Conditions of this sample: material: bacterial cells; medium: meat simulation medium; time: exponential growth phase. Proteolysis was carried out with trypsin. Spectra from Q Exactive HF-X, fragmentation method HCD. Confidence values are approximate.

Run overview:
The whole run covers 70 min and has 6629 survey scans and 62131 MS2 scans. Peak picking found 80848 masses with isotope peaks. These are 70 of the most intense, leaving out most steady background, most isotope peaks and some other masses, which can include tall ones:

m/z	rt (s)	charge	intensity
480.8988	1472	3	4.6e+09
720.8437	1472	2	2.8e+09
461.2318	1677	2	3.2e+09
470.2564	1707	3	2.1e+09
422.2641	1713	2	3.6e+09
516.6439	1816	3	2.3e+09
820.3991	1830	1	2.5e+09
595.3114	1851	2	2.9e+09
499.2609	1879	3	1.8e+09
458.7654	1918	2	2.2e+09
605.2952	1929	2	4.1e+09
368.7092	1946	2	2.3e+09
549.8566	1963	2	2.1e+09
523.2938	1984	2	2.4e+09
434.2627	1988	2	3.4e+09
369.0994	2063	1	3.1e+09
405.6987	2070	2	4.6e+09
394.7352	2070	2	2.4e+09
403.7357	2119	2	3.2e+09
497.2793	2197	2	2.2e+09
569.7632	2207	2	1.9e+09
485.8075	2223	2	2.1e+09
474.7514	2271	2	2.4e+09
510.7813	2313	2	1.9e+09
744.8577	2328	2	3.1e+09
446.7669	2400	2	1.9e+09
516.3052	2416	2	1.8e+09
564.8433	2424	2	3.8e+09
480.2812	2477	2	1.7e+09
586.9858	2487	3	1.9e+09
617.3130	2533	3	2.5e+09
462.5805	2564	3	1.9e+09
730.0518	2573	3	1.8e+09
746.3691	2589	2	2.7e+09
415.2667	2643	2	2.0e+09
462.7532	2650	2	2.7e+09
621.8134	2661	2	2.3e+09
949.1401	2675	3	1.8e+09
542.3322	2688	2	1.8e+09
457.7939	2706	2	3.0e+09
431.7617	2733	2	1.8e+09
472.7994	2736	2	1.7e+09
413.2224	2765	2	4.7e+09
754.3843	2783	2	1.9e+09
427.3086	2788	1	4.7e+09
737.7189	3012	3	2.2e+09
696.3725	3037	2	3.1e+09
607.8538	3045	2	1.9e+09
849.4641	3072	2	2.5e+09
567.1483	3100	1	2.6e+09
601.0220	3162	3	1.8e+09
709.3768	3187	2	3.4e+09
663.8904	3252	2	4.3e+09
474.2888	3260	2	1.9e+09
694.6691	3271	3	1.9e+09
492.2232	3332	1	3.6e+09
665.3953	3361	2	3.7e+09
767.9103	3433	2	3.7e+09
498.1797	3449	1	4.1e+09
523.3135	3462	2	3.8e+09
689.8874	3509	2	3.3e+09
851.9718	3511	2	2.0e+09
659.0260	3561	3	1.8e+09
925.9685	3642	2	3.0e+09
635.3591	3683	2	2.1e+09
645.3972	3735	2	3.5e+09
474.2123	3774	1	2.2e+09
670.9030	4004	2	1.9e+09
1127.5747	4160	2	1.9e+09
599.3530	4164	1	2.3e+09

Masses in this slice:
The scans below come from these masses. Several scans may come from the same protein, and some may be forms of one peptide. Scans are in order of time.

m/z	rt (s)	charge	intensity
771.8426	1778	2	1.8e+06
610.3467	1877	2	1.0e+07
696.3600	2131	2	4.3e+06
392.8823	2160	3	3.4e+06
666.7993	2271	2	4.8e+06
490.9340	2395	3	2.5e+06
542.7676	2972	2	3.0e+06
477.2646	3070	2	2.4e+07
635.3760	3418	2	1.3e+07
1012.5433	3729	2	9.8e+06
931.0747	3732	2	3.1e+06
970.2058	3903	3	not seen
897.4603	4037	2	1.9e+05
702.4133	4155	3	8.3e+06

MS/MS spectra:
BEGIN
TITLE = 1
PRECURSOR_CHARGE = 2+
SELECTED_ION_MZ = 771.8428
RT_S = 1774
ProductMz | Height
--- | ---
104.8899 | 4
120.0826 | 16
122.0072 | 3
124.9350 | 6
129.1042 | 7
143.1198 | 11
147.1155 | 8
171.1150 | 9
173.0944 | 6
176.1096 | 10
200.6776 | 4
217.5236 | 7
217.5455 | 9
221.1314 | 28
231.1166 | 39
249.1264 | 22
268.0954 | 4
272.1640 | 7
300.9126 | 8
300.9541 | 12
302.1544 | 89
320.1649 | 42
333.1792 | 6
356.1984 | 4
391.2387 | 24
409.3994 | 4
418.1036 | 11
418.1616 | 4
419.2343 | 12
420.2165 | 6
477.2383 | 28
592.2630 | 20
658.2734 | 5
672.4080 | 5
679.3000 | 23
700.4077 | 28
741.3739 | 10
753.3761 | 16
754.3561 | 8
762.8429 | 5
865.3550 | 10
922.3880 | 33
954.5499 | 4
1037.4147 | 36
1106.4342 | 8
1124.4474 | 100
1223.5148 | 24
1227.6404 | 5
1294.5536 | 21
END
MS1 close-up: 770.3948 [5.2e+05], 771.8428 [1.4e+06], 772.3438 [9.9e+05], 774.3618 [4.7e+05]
Candidates:
- FTAVSDGGESN[Deamidated]GSGEK | 99%
Source protein: GRP family sugar transporter (RAK27_01095, A0AAW9JP48)
Ions assigned: y1 (147.1155), y3 (333.1792), y4 (420.2165), y5 (477.2383), y6 (592.2630), y7 (679.3000), y9 (865.3550), y10 (922.3880), y11 (1037.4147), y12 (1124.4474), y13 (1223.5148), y14 (1294.5536), b2 (249.1264), b3 (320.1649), b4 (419.2343), y1-H2O (129.1042), b2-H2O (231.1166), b3-H2O (302.1544), b12-NH3 (1106.4342), a2 (221.1314), a4 (391.2387), prec-H2O++ (762.8429), internal-AV-CO (143.1198), internal-AV (171.1150), internal-TA (173.0944), internal-TAV (272.1640), immonium F (120.0826)

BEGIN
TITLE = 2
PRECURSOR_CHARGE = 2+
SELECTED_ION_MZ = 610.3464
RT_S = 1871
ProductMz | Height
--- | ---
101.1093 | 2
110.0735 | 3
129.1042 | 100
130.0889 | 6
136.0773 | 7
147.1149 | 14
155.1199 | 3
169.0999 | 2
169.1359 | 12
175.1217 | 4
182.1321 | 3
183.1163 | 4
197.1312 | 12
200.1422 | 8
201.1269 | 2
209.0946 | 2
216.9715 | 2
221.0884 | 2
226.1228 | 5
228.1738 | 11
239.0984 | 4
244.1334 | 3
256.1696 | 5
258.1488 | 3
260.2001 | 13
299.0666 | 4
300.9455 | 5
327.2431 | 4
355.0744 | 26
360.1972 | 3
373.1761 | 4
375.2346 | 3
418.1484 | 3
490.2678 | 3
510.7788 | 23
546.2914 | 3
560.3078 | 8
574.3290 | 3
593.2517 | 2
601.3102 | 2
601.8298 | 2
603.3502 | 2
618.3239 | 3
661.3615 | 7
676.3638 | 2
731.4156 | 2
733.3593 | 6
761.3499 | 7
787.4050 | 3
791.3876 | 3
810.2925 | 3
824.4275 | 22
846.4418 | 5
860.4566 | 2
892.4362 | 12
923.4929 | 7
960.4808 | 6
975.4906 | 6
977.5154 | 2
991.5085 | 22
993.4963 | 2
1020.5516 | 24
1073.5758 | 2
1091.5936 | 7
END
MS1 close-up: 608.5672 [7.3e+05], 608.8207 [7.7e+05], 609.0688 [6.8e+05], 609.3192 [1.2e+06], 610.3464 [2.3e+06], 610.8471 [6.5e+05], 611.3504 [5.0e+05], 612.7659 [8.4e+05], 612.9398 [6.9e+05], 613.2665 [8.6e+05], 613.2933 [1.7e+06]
Candidates:
- VKVTDETGLEK as its M+1 isotope | 99%
Source protein: WxL domain-containing protein (RAK27_13230, A0AAW9JS57)
Ions assigned: y1 (147.1149), y6 (676.3638), y7 (791.3876), y8 (892.4362), y9 (991.5085), y10++ (560.3078), b2 (228.1738), b3 (327.2431), y1-H2O (129.1042), y1-NH3 (130.0889), y2-H2O (258.1488), immonium K (101.1093)

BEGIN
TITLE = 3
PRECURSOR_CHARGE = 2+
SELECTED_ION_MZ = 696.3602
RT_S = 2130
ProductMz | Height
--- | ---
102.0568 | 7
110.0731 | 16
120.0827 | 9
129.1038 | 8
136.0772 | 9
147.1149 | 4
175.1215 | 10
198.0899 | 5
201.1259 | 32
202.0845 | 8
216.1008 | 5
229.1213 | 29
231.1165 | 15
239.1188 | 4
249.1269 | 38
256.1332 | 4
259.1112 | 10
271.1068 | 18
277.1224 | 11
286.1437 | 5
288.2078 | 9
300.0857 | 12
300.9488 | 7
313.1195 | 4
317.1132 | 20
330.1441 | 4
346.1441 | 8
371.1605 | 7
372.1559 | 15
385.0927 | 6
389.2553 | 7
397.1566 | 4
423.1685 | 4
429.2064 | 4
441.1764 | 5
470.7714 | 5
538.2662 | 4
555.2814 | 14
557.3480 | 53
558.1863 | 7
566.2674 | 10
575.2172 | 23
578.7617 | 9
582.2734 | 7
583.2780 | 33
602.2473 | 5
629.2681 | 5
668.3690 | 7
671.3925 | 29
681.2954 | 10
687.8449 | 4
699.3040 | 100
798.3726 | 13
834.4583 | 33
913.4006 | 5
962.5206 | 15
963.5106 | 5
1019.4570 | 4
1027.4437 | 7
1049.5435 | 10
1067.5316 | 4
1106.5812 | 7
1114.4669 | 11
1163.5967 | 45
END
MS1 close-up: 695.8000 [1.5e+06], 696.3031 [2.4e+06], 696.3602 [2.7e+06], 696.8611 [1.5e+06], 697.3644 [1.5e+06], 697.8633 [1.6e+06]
Candidates:
- VEGGSQYNPATIR | 99%
Source protein: WxL domain-containing protein (RAK27_13230, A0AAW9JS57)
Ions assigned: y1 (175.1215), y2 (288.2078), y3 (389.2553), y5 (557.3480), y6 (671.3925), y7 (834.4583), y8 (962.5206), y9 (1049.5435), y10 (1106.5812), y11 (1163.5967), b2 (229.1213), b3 (286.1437), a2 (201.1259), prec-NH3++ (687.8449), internal-GGS (202.0845), internal-GGSQ (330.1441), immonium E (102.0568), immonium Y (136.0772)

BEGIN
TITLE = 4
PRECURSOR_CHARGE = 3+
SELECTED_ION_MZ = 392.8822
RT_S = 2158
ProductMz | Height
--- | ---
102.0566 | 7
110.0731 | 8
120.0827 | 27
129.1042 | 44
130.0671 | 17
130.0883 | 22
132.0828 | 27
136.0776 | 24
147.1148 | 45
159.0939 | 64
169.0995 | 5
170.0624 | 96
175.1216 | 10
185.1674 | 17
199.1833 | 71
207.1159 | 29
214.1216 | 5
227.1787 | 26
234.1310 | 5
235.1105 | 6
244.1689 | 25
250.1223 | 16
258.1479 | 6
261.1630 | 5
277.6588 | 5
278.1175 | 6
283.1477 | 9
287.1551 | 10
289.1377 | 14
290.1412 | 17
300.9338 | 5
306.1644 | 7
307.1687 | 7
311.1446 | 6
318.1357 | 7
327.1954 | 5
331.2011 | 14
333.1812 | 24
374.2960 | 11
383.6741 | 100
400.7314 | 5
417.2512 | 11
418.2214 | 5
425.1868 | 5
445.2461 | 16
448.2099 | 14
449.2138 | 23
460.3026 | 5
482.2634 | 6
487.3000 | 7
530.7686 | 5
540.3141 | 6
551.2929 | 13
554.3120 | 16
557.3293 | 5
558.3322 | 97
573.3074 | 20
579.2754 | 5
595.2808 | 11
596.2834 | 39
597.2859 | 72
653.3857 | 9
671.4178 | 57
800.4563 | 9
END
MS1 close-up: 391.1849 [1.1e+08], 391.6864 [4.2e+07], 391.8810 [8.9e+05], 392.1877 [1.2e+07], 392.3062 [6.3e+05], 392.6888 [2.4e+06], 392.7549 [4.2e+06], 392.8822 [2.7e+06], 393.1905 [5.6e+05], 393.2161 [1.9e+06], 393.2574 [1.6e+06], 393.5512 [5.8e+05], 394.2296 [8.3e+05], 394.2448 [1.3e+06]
Candidates:
- VNYFVHGVNK | 99%
Source protein: WxL domain-containing protein (RAK27_13230, A0AAW9JS57)
Ions assigned: y1 (147.1148), y2 (261.1630), y4 (417.2512), y5 (554.3120), y5++ (277.6588), y6 (653.3857), y6++ (327.1954), y7 (800.4563), y7++ (400.7314), y8++ (482.2634), b2 (214.1216), y1-H2O (129.1042), y1-NH3 (130.0883), y9-NH3++ (530.7686), immonium H (110.0731), immonium F (120.0827), immonium Y (136.0776)

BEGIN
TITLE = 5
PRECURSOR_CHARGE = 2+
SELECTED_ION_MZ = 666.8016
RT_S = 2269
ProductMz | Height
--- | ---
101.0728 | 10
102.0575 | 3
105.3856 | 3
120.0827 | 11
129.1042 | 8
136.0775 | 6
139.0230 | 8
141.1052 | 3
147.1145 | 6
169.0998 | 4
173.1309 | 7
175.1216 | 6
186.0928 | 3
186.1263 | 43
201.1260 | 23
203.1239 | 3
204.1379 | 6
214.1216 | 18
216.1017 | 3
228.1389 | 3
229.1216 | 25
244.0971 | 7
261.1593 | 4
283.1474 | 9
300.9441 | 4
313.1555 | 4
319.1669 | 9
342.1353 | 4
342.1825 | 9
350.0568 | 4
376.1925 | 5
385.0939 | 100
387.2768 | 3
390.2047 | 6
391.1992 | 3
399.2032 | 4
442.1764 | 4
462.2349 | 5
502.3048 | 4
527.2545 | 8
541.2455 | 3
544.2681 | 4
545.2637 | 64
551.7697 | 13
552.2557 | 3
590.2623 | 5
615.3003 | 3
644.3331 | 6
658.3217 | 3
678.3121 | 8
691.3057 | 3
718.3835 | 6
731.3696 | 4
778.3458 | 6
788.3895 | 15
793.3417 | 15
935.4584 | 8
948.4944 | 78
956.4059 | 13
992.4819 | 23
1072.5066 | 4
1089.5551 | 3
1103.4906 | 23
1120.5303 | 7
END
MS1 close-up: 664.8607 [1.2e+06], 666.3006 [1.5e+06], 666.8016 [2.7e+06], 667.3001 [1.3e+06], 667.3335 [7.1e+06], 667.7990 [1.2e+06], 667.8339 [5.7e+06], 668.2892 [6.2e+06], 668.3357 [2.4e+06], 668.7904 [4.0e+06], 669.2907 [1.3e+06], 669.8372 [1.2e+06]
Candidates:
- VEFYDSETGER as its M+1 isotope | 95%
Source protein: WxL domain-containing protein (RAK27_13230, A0AAW9JS57)
Ions assigned: y1 (175.1216), y4 (462.2349), y6 (678.3121), y7 (793.3417), y8 (956.4059), y9 (1103.4906), b2 (229.1216), b3 (376.1925), a2 (201.1260), immonium E (102.0575), immonium F (120.0827), immonium Y (136.0775)

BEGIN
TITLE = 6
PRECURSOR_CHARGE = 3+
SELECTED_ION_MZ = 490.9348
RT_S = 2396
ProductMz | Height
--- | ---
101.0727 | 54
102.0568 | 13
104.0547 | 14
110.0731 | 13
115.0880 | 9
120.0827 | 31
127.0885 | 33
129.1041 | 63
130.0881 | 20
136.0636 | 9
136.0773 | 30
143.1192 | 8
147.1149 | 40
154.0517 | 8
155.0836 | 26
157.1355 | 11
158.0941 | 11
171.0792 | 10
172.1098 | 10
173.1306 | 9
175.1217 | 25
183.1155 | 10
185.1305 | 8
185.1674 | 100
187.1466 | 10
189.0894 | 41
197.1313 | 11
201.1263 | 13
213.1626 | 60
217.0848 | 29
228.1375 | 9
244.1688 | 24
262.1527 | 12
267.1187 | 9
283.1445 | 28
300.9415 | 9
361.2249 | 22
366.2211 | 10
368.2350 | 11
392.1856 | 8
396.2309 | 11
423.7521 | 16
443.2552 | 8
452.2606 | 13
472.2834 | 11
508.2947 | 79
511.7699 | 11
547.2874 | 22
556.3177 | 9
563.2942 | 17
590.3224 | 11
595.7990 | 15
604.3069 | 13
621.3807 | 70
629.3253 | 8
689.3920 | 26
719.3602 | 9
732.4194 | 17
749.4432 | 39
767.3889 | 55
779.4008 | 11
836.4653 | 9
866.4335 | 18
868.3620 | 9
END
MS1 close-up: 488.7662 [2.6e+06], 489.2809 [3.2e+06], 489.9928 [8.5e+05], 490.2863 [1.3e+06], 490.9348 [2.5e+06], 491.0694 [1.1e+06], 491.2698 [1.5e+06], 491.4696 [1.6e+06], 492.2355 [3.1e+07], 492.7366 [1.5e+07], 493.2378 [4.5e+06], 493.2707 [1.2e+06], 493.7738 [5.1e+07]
Candidates: no confident match

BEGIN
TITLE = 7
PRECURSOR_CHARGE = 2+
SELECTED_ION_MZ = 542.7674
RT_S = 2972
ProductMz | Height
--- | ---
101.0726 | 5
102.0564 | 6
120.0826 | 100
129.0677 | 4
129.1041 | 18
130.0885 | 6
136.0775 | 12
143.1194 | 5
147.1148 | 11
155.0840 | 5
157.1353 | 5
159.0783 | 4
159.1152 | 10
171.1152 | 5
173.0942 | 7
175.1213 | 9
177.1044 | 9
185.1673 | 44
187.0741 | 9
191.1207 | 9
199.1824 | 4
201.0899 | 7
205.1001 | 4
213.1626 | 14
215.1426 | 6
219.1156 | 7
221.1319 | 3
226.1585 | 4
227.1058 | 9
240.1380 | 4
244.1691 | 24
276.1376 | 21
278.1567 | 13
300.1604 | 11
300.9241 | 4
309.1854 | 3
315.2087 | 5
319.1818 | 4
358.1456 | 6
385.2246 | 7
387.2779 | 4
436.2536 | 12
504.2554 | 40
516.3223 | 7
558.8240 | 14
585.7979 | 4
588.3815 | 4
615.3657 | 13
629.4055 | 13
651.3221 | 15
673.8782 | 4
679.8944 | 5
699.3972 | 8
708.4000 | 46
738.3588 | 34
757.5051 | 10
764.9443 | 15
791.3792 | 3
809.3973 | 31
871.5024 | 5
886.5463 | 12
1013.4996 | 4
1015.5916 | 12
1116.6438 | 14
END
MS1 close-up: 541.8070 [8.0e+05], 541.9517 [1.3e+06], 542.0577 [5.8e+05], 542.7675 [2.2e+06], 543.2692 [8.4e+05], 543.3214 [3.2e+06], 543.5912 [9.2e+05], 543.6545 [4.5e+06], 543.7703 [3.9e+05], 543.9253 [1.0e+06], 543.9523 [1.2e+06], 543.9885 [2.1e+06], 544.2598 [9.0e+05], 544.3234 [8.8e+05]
Candidates:
- AGFASFPEMK | 99%
Source protein: MurR/RpiR family transcriptional regulator (RAK27_01625, A0AAW9JRZ2)
Ions assigned: y1 (147.1148), y2 (278.1567), y4 (504.2554), y5 (651.3221), y6 (738.3588), y7 (809.3973), b2 (129.0677), b3 (276.1376), y1-H2O (129.1041), y1-NH3 (130.0885), y7-H2O (791.3792), a2 (101.0726), internal-PEM (358.1456), immonium E (102.0564), immonium F (120.0826)
Apparently also in the isolation window: VLGEITEEKLEIVR, 3+, precursor 543.32. Ions: y1 (175.1213), b2 (213.1626), y3 (387.2779), y4 (516.3223), y5 (629.4055), y6 (757.5051), y7 (886.5463), y8 (1015.5916), y9 (1116.6438)

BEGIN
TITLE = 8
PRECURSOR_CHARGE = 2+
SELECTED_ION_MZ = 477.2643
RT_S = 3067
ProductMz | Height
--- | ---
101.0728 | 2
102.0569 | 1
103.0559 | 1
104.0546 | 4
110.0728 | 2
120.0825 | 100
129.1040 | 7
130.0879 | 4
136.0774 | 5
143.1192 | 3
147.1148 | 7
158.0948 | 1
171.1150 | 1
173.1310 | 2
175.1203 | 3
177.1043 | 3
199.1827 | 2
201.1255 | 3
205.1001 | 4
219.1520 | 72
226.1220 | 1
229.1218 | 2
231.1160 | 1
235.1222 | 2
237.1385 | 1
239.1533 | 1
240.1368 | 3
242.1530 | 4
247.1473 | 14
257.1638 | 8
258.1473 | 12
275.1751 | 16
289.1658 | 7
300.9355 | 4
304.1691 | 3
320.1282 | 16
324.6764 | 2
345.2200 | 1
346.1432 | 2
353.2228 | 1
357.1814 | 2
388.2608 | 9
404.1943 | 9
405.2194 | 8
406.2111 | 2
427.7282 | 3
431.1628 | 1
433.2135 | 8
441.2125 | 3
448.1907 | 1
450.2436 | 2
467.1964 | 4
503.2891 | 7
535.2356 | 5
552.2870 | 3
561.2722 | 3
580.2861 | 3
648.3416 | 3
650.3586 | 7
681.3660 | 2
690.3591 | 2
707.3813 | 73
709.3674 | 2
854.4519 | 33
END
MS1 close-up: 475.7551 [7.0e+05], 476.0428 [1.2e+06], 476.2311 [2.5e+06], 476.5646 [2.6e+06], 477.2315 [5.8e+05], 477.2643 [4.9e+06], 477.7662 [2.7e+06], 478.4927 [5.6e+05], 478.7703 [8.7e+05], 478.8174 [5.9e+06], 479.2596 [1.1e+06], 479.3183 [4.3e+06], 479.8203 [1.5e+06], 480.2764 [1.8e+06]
Candidates:
- VFGFDIQK | 99%
Source protein: Class I SAM-dependent methyltransferase (RAK27_15310, A0AAW9KD34)
Ions assigned: y1 (147.1148), y2 (275.1751), y3 (388.2608), y4 (503.2891), y5 (650.3586), y6 (707.3813), y7 (854.4519), y7++ (427.7282), b2 (247.1473), b3 (304.1691), y1-H2O (129.1040), y1-NH3 (130.0879), y2-H2O (257.1638), y2-NH3 (258.1473), y6-NH3 (690.3591), a2 (219.1520), internal-FG-CO (177.1043), internal-DI-CO (201.1255), internal-FG (205.1001), internal-DI (229.1218), internal-IQ (242.1530), internal-GFD (320.1282), internal-DIQ (357.1814), internal-GFDI (433.2135), internal-FGFD (467.1964), immonium Q (101.0728), immonium F (120.0825)

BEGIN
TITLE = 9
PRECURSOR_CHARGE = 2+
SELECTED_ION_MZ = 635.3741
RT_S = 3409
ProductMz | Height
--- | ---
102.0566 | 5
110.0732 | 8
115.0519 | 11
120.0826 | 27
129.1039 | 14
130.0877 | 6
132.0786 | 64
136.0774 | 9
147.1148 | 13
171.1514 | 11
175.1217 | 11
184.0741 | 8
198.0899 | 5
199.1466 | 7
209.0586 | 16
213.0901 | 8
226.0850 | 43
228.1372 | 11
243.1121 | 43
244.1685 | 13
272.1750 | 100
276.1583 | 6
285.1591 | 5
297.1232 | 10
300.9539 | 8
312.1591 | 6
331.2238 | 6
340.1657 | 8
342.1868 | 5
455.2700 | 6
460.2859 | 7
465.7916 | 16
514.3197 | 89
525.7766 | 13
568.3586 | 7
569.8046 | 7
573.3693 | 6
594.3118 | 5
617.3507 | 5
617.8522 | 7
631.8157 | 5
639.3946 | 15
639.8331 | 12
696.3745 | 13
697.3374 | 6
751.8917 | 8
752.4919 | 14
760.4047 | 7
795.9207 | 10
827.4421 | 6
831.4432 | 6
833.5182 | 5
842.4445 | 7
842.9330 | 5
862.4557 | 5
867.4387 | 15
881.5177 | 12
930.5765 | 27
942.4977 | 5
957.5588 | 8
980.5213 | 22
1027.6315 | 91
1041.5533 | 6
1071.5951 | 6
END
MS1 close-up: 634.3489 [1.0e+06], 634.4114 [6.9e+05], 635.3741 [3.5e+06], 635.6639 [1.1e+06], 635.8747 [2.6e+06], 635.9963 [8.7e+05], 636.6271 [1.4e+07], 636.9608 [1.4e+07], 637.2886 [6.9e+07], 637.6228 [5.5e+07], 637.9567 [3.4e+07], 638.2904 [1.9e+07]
Candidates:
- NQPPFLLAIEK | 99%
Source protein: Class I SAM-dependent methyltransferase (RAK27_15310, A0AAW9KD34)
Ions assigned: y1 (147.1148), y2 (276.1583), y4 (460.2859), y5 (573.3693), y7 (833.5182), y8 (930.5765), y8++ (465.7916), y9 (1027.6315), y9++ (514.3197), b2 (243.1121), b3 (340.1657), y1-H2O (129.1039), y1-NH3 (130.0877), b2-NH3 (226.0850), internal-PPF (342.1868), internal-PPFL (455.2700), internal-PPFLL (568.3586), internal-PPFLLA (639.3946), immonium E (102.0566), immonium F (120.0826)

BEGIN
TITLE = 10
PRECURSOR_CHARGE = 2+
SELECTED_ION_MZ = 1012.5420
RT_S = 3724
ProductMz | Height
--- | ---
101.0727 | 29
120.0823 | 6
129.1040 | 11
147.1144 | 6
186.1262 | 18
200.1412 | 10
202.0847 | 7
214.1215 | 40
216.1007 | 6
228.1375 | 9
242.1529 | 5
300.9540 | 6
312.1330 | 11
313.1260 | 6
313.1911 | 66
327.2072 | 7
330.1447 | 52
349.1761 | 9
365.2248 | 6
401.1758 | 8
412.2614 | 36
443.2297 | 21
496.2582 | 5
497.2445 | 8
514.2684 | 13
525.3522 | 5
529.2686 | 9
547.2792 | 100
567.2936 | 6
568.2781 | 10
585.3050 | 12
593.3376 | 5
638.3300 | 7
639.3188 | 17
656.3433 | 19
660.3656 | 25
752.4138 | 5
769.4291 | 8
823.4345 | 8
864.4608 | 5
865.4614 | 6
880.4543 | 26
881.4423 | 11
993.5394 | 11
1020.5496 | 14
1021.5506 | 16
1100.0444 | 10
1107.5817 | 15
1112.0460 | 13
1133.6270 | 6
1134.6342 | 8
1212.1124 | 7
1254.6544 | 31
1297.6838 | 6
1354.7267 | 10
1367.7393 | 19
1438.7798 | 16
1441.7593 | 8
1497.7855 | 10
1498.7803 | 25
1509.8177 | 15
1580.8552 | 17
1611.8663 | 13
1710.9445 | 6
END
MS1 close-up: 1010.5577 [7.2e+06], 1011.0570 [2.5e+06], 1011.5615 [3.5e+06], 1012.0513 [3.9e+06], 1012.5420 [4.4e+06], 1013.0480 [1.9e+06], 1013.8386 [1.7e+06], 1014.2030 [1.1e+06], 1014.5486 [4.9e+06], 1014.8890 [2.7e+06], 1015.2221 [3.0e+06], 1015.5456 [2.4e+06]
Candidates:
- NSQIAAAIFNLGYLPTSDK as its M+1 isotope | 99%
Source protein: Class I SAM-dependent methyltransferase (RAK27_15310, A0AAW9KD34)
Ions assigned: y1 (147.1144), y3 (349.1761), y5 (547.2792), y6 (660.3656), y7 (823.4345), y8 (880.4543), y9 (993.5394), y10 (1107.5817), y11 (1254.6544), y12 (1367.7393), y13 (1438.7798), y14 (1509.8177), y15 (1580.8552), b2 (202.0847), b3 (330.1447), b4 (443.2297), b5 (514.2684), b6 (585.3050), b7 (656.3433), b8 (769.4291), y1-H2O (129.1040), y5-H2O (529.2686), b3-H2O (312.1330), b5-H2O (496.2582), b5-NH3 (497.2445), b6-H2O (567.2936), b6-NH3 (568.2781), b7-H2O (638.3300), b7-NH3 (639.3188), internal-NL-CO (200.1412), internal-AAA (214.1215), internal-SQ (216.1007), internal-NL (228.1375), internal-QI (242.1529), internal-QIA (313.1911), internal-IAAA (327.2072), immonium Q (101.0727), immonium F (120.0823)

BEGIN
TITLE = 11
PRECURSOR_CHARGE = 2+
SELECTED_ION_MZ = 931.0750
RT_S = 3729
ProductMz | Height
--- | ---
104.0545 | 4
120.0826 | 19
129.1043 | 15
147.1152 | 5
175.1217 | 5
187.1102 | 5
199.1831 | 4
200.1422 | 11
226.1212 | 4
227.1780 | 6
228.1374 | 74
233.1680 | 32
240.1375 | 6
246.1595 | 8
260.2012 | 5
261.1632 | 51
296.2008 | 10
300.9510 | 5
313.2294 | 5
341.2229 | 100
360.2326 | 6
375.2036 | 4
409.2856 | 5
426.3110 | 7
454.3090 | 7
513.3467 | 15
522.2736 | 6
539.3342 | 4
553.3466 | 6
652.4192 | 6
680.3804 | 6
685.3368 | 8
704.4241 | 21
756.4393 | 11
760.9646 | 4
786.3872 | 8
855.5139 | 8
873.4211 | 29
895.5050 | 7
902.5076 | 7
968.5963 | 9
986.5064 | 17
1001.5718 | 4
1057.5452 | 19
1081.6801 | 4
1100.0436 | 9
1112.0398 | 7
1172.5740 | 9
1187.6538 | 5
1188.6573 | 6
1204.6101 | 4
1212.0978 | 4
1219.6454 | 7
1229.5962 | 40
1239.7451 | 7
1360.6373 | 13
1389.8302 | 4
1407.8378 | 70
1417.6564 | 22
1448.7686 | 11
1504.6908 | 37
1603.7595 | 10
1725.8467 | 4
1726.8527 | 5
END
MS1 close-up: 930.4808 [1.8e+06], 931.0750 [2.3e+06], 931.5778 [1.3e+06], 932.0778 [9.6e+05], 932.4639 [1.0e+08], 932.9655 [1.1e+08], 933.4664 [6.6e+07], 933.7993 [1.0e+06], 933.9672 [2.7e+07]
Candidates:
- LNLLPAGTLLVNEPGVIK | 99%
Source protein: WxL domain-containing protein (RAK27_13230, A0AAW9JS57)
Ions assigned: y1 (147.1152), y2 (260.2012), y5 (513.3467), y7 (756.4393), y8 (855.5139), y9 (968.5963), y10 (1081.6801), y12 (1239.7451), y14 (1407.8378), y14++ (704.4241), y15++ (760.9646), b2 (228.1374), b3 (341.2229), b4 (454.3090), y1-H2O (129.1043), y14-H2O (1389.8302), a2 (200.1422), a3 (313.2294), a4 (426.3110), internal-LL-CO (199.1831), internal-PAG (226.1212), internal-LL (227.1780), internal-PAGTLL (553.3466)

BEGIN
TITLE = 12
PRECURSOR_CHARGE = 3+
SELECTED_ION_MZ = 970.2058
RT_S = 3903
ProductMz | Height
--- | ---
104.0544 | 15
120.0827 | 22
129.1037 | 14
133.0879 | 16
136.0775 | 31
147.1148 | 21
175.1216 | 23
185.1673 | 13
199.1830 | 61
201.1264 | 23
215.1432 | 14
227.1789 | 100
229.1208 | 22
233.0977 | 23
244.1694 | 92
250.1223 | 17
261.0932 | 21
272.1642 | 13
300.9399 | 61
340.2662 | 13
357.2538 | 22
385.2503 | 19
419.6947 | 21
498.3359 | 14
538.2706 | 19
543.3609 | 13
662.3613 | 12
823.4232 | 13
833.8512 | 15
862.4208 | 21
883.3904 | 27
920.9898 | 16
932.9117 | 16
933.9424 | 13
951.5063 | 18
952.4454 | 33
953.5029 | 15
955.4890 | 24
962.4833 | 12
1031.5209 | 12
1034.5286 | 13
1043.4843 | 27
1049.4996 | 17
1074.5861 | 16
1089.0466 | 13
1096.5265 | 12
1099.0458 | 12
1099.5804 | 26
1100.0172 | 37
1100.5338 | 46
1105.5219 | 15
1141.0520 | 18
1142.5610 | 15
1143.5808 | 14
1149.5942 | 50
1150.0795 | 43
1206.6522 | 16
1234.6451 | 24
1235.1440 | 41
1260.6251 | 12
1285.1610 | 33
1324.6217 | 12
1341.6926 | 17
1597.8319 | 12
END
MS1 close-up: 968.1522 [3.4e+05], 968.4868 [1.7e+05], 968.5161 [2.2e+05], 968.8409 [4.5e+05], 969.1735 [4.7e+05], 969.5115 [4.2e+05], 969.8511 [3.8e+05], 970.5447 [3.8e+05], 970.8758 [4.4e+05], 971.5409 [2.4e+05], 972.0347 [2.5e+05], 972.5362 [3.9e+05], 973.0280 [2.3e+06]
Candidates:
- LLLTGLTEQVELFQQGHETIDSVLPK | 99%
Source protein: Class I SAM-dependent methyltransferase (RAK27_15310, A0AAW9KD34)
Ions assigned: y1 (147.1148), y2 (244.1694), y3 (357.2538), y5 (543.3609), y12++ (662.3613), y16++ (920.9898), y18++ (1034.5286), y19++ (1099.0458), y20++ (1149.5942), y22++ (1234.6451), y23++ (1285.1610), y24++ (1341.6926), b2 (227.1789), b3 (340.2662), b5 (498.3359), y1-H2O (129.1037), y20-NH3++ (1141.0520), a2 (199.1830), internal-LTG (272.1642), internal-LLTG (385.2503), immonium F (120.0827), y22++ M+1 (1235.1440)

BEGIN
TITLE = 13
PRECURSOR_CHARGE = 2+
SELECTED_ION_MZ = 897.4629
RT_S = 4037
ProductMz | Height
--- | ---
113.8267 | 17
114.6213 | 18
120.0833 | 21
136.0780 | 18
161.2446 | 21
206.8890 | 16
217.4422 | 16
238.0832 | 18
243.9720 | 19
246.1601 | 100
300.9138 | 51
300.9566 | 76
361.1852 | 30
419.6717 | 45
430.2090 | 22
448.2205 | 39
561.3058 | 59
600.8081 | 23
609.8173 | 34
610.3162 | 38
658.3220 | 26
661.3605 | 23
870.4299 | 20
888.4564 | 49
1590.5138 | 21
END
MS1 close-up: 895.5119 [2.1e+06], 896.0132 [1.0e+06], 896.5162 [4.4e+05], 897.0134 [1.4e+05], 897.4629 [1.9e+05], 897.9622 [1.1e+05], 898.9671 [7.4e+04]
Candidates: unidentified

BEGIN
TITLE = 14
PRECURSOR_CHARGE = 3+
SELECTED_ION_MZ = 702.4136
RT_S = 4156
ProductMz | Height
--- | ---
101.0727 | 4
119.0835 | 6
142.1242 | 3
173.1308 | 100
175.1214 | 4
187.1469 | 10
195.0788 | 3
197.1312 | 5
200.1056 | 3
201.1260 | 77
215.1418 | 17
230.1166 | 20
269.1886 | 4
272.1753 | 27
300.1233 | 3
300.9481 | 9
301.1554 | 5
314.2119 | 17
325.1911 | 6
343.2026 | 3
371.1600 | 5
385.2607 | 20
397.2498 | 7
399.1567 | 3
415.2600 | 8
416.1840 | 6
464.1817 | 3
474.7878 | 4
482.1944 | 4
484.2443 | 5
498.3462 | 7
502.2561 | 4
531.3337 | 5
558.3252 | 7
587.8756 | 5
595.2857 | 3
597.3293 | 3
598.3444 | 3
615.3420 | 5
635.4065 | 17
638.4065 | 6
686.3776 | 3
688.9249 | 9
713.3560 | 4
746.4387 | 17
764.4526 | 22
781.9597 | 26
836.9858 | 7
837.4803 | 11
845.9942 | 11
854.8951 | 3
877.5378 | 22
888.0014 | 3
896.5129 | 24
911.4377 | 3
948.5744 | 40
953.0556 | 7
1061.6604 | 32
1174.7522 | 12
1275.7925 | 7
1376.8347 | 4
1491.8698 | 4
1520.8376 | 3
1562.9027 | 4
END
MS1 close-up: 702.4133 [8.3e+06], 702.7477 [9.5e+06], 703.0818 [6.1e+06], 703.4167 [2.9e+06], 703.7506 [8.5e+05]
Candidates:
- SIITQADTTLLAIEHILPR | 99%
Source protein: Class I SAM-dependent methyltransferase (RAK27_15310, A0AAW9KD34)
Ions assigned: y1 (175.1214), y2 (272.1753), y3 (385.2607), y4 (498.3462), y5 (635.4065), y6 (764.4526), y7 (877.5378), y8 (948.5744), y8++ (474.7878), y9 (1061.6604), y9++ (531.3337), y10 (1174.7522), y10++ (587.8756), y11 (1275.7925), y11++ (638.4065), y12 (1376.8347), y12++ (688.9249), y13 (1491.8698), y13++ (746.4387), y14 (1562.9027), y14++ (781.9597), y15++ (845.9942), y16++ (896.5129), y17++ (953.0556), b2 (201.1260), b3 (314.2119), b4 (415.2600), y15-H2O++ (836.9858), y15-NH3++ (837.4803), y16-NH3++ (888.0014), b4-H2O (397.2498), b6-NH3 (597.3293), a2 (173.1308), internal-IT-CO (187.1469), internal-IT-H2O (197.1312), internal-QA (200.1056), internal-IT (215.1418), internal-TQ (230.1166), internal-TQA (301.1554), internal-ITQ-H2O (325.1911), internal-ITQ (343.2026), internal-TQAD (416.1840), immonium Q (101.0727)

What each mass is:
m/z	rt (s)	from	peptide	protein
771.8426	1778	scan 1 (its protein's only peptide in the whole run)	FTAVSDGGESN[Deamidated]GSGEK	GRP family sugar transporter (A0AAW9JP48) (rests on one peptide)
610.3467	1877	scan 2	VKVTDETGLEK as its M+1 isotope	WxL domain-containing protein (A0AAW9JS57)
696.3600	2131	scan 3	VEGGSQYNPATIR	WxL domain-containing protein (A0AAW9JS57)
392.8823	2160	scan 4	VNYFVHGVNK	WxL domain-containing protein (A0AAW9JS57)
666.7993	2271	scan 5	VEFYDSETGER as its M+1 isotope	WxL domain-containing protein (A0AAW9JS57)
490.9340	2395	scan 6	unknown	-
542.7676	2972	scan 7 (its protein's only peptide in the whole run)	AGFASFPEMK	MurR/RpiR family transcriptional regulator (A0AAW9JRZ2) (rests on one peptide)
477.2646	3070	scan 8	VFGFDIQK	Class I SAM-dependent methyltransferase (A0AAW9KD34)
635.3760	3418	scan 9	NQPPFLLAIEK	Class I SAM-dependent methyltransferase (A0AAW9KD34)
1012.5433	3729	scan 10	NSQIAAAIFNLGYLPTSDK as its M+1 isotope	Class I SAM-dependent methyltransferase (A0AAW9KD34)
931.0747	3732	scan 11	LNLLPAGTLLVNEPGVIK	WxL domain-containing protein (A0AAW9JS57)
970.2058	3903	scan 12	LLLTGLTEQVELFQQGHETIDSVLPK	Class I SAM-dependent methyltransferase (A0AAW9KD34)
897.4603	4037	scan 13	unknown	-
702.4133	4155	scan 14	SIITQADTTLLAIEHILPR	Class I SAM-dependent methyltransferase (A0AAW9KD34)

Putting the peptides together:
- Scans 2, 3, 4, 5 and 11: 5 peptides of WxL domain-containing protein (RAK27_13230, A0AAW9JS57). These scans cover residues 136-146, 217-234, 260-269 and 336-359 of its 1043 residues.
- Scans 8, 9, 10, 12 and 14: 5 peptides of Class I SAM-dependent methyltransferase (RAK27_15310, A0AAW9KD34). These scans cover residues 47-54, 64-127 and 176-186 of its 187 residues.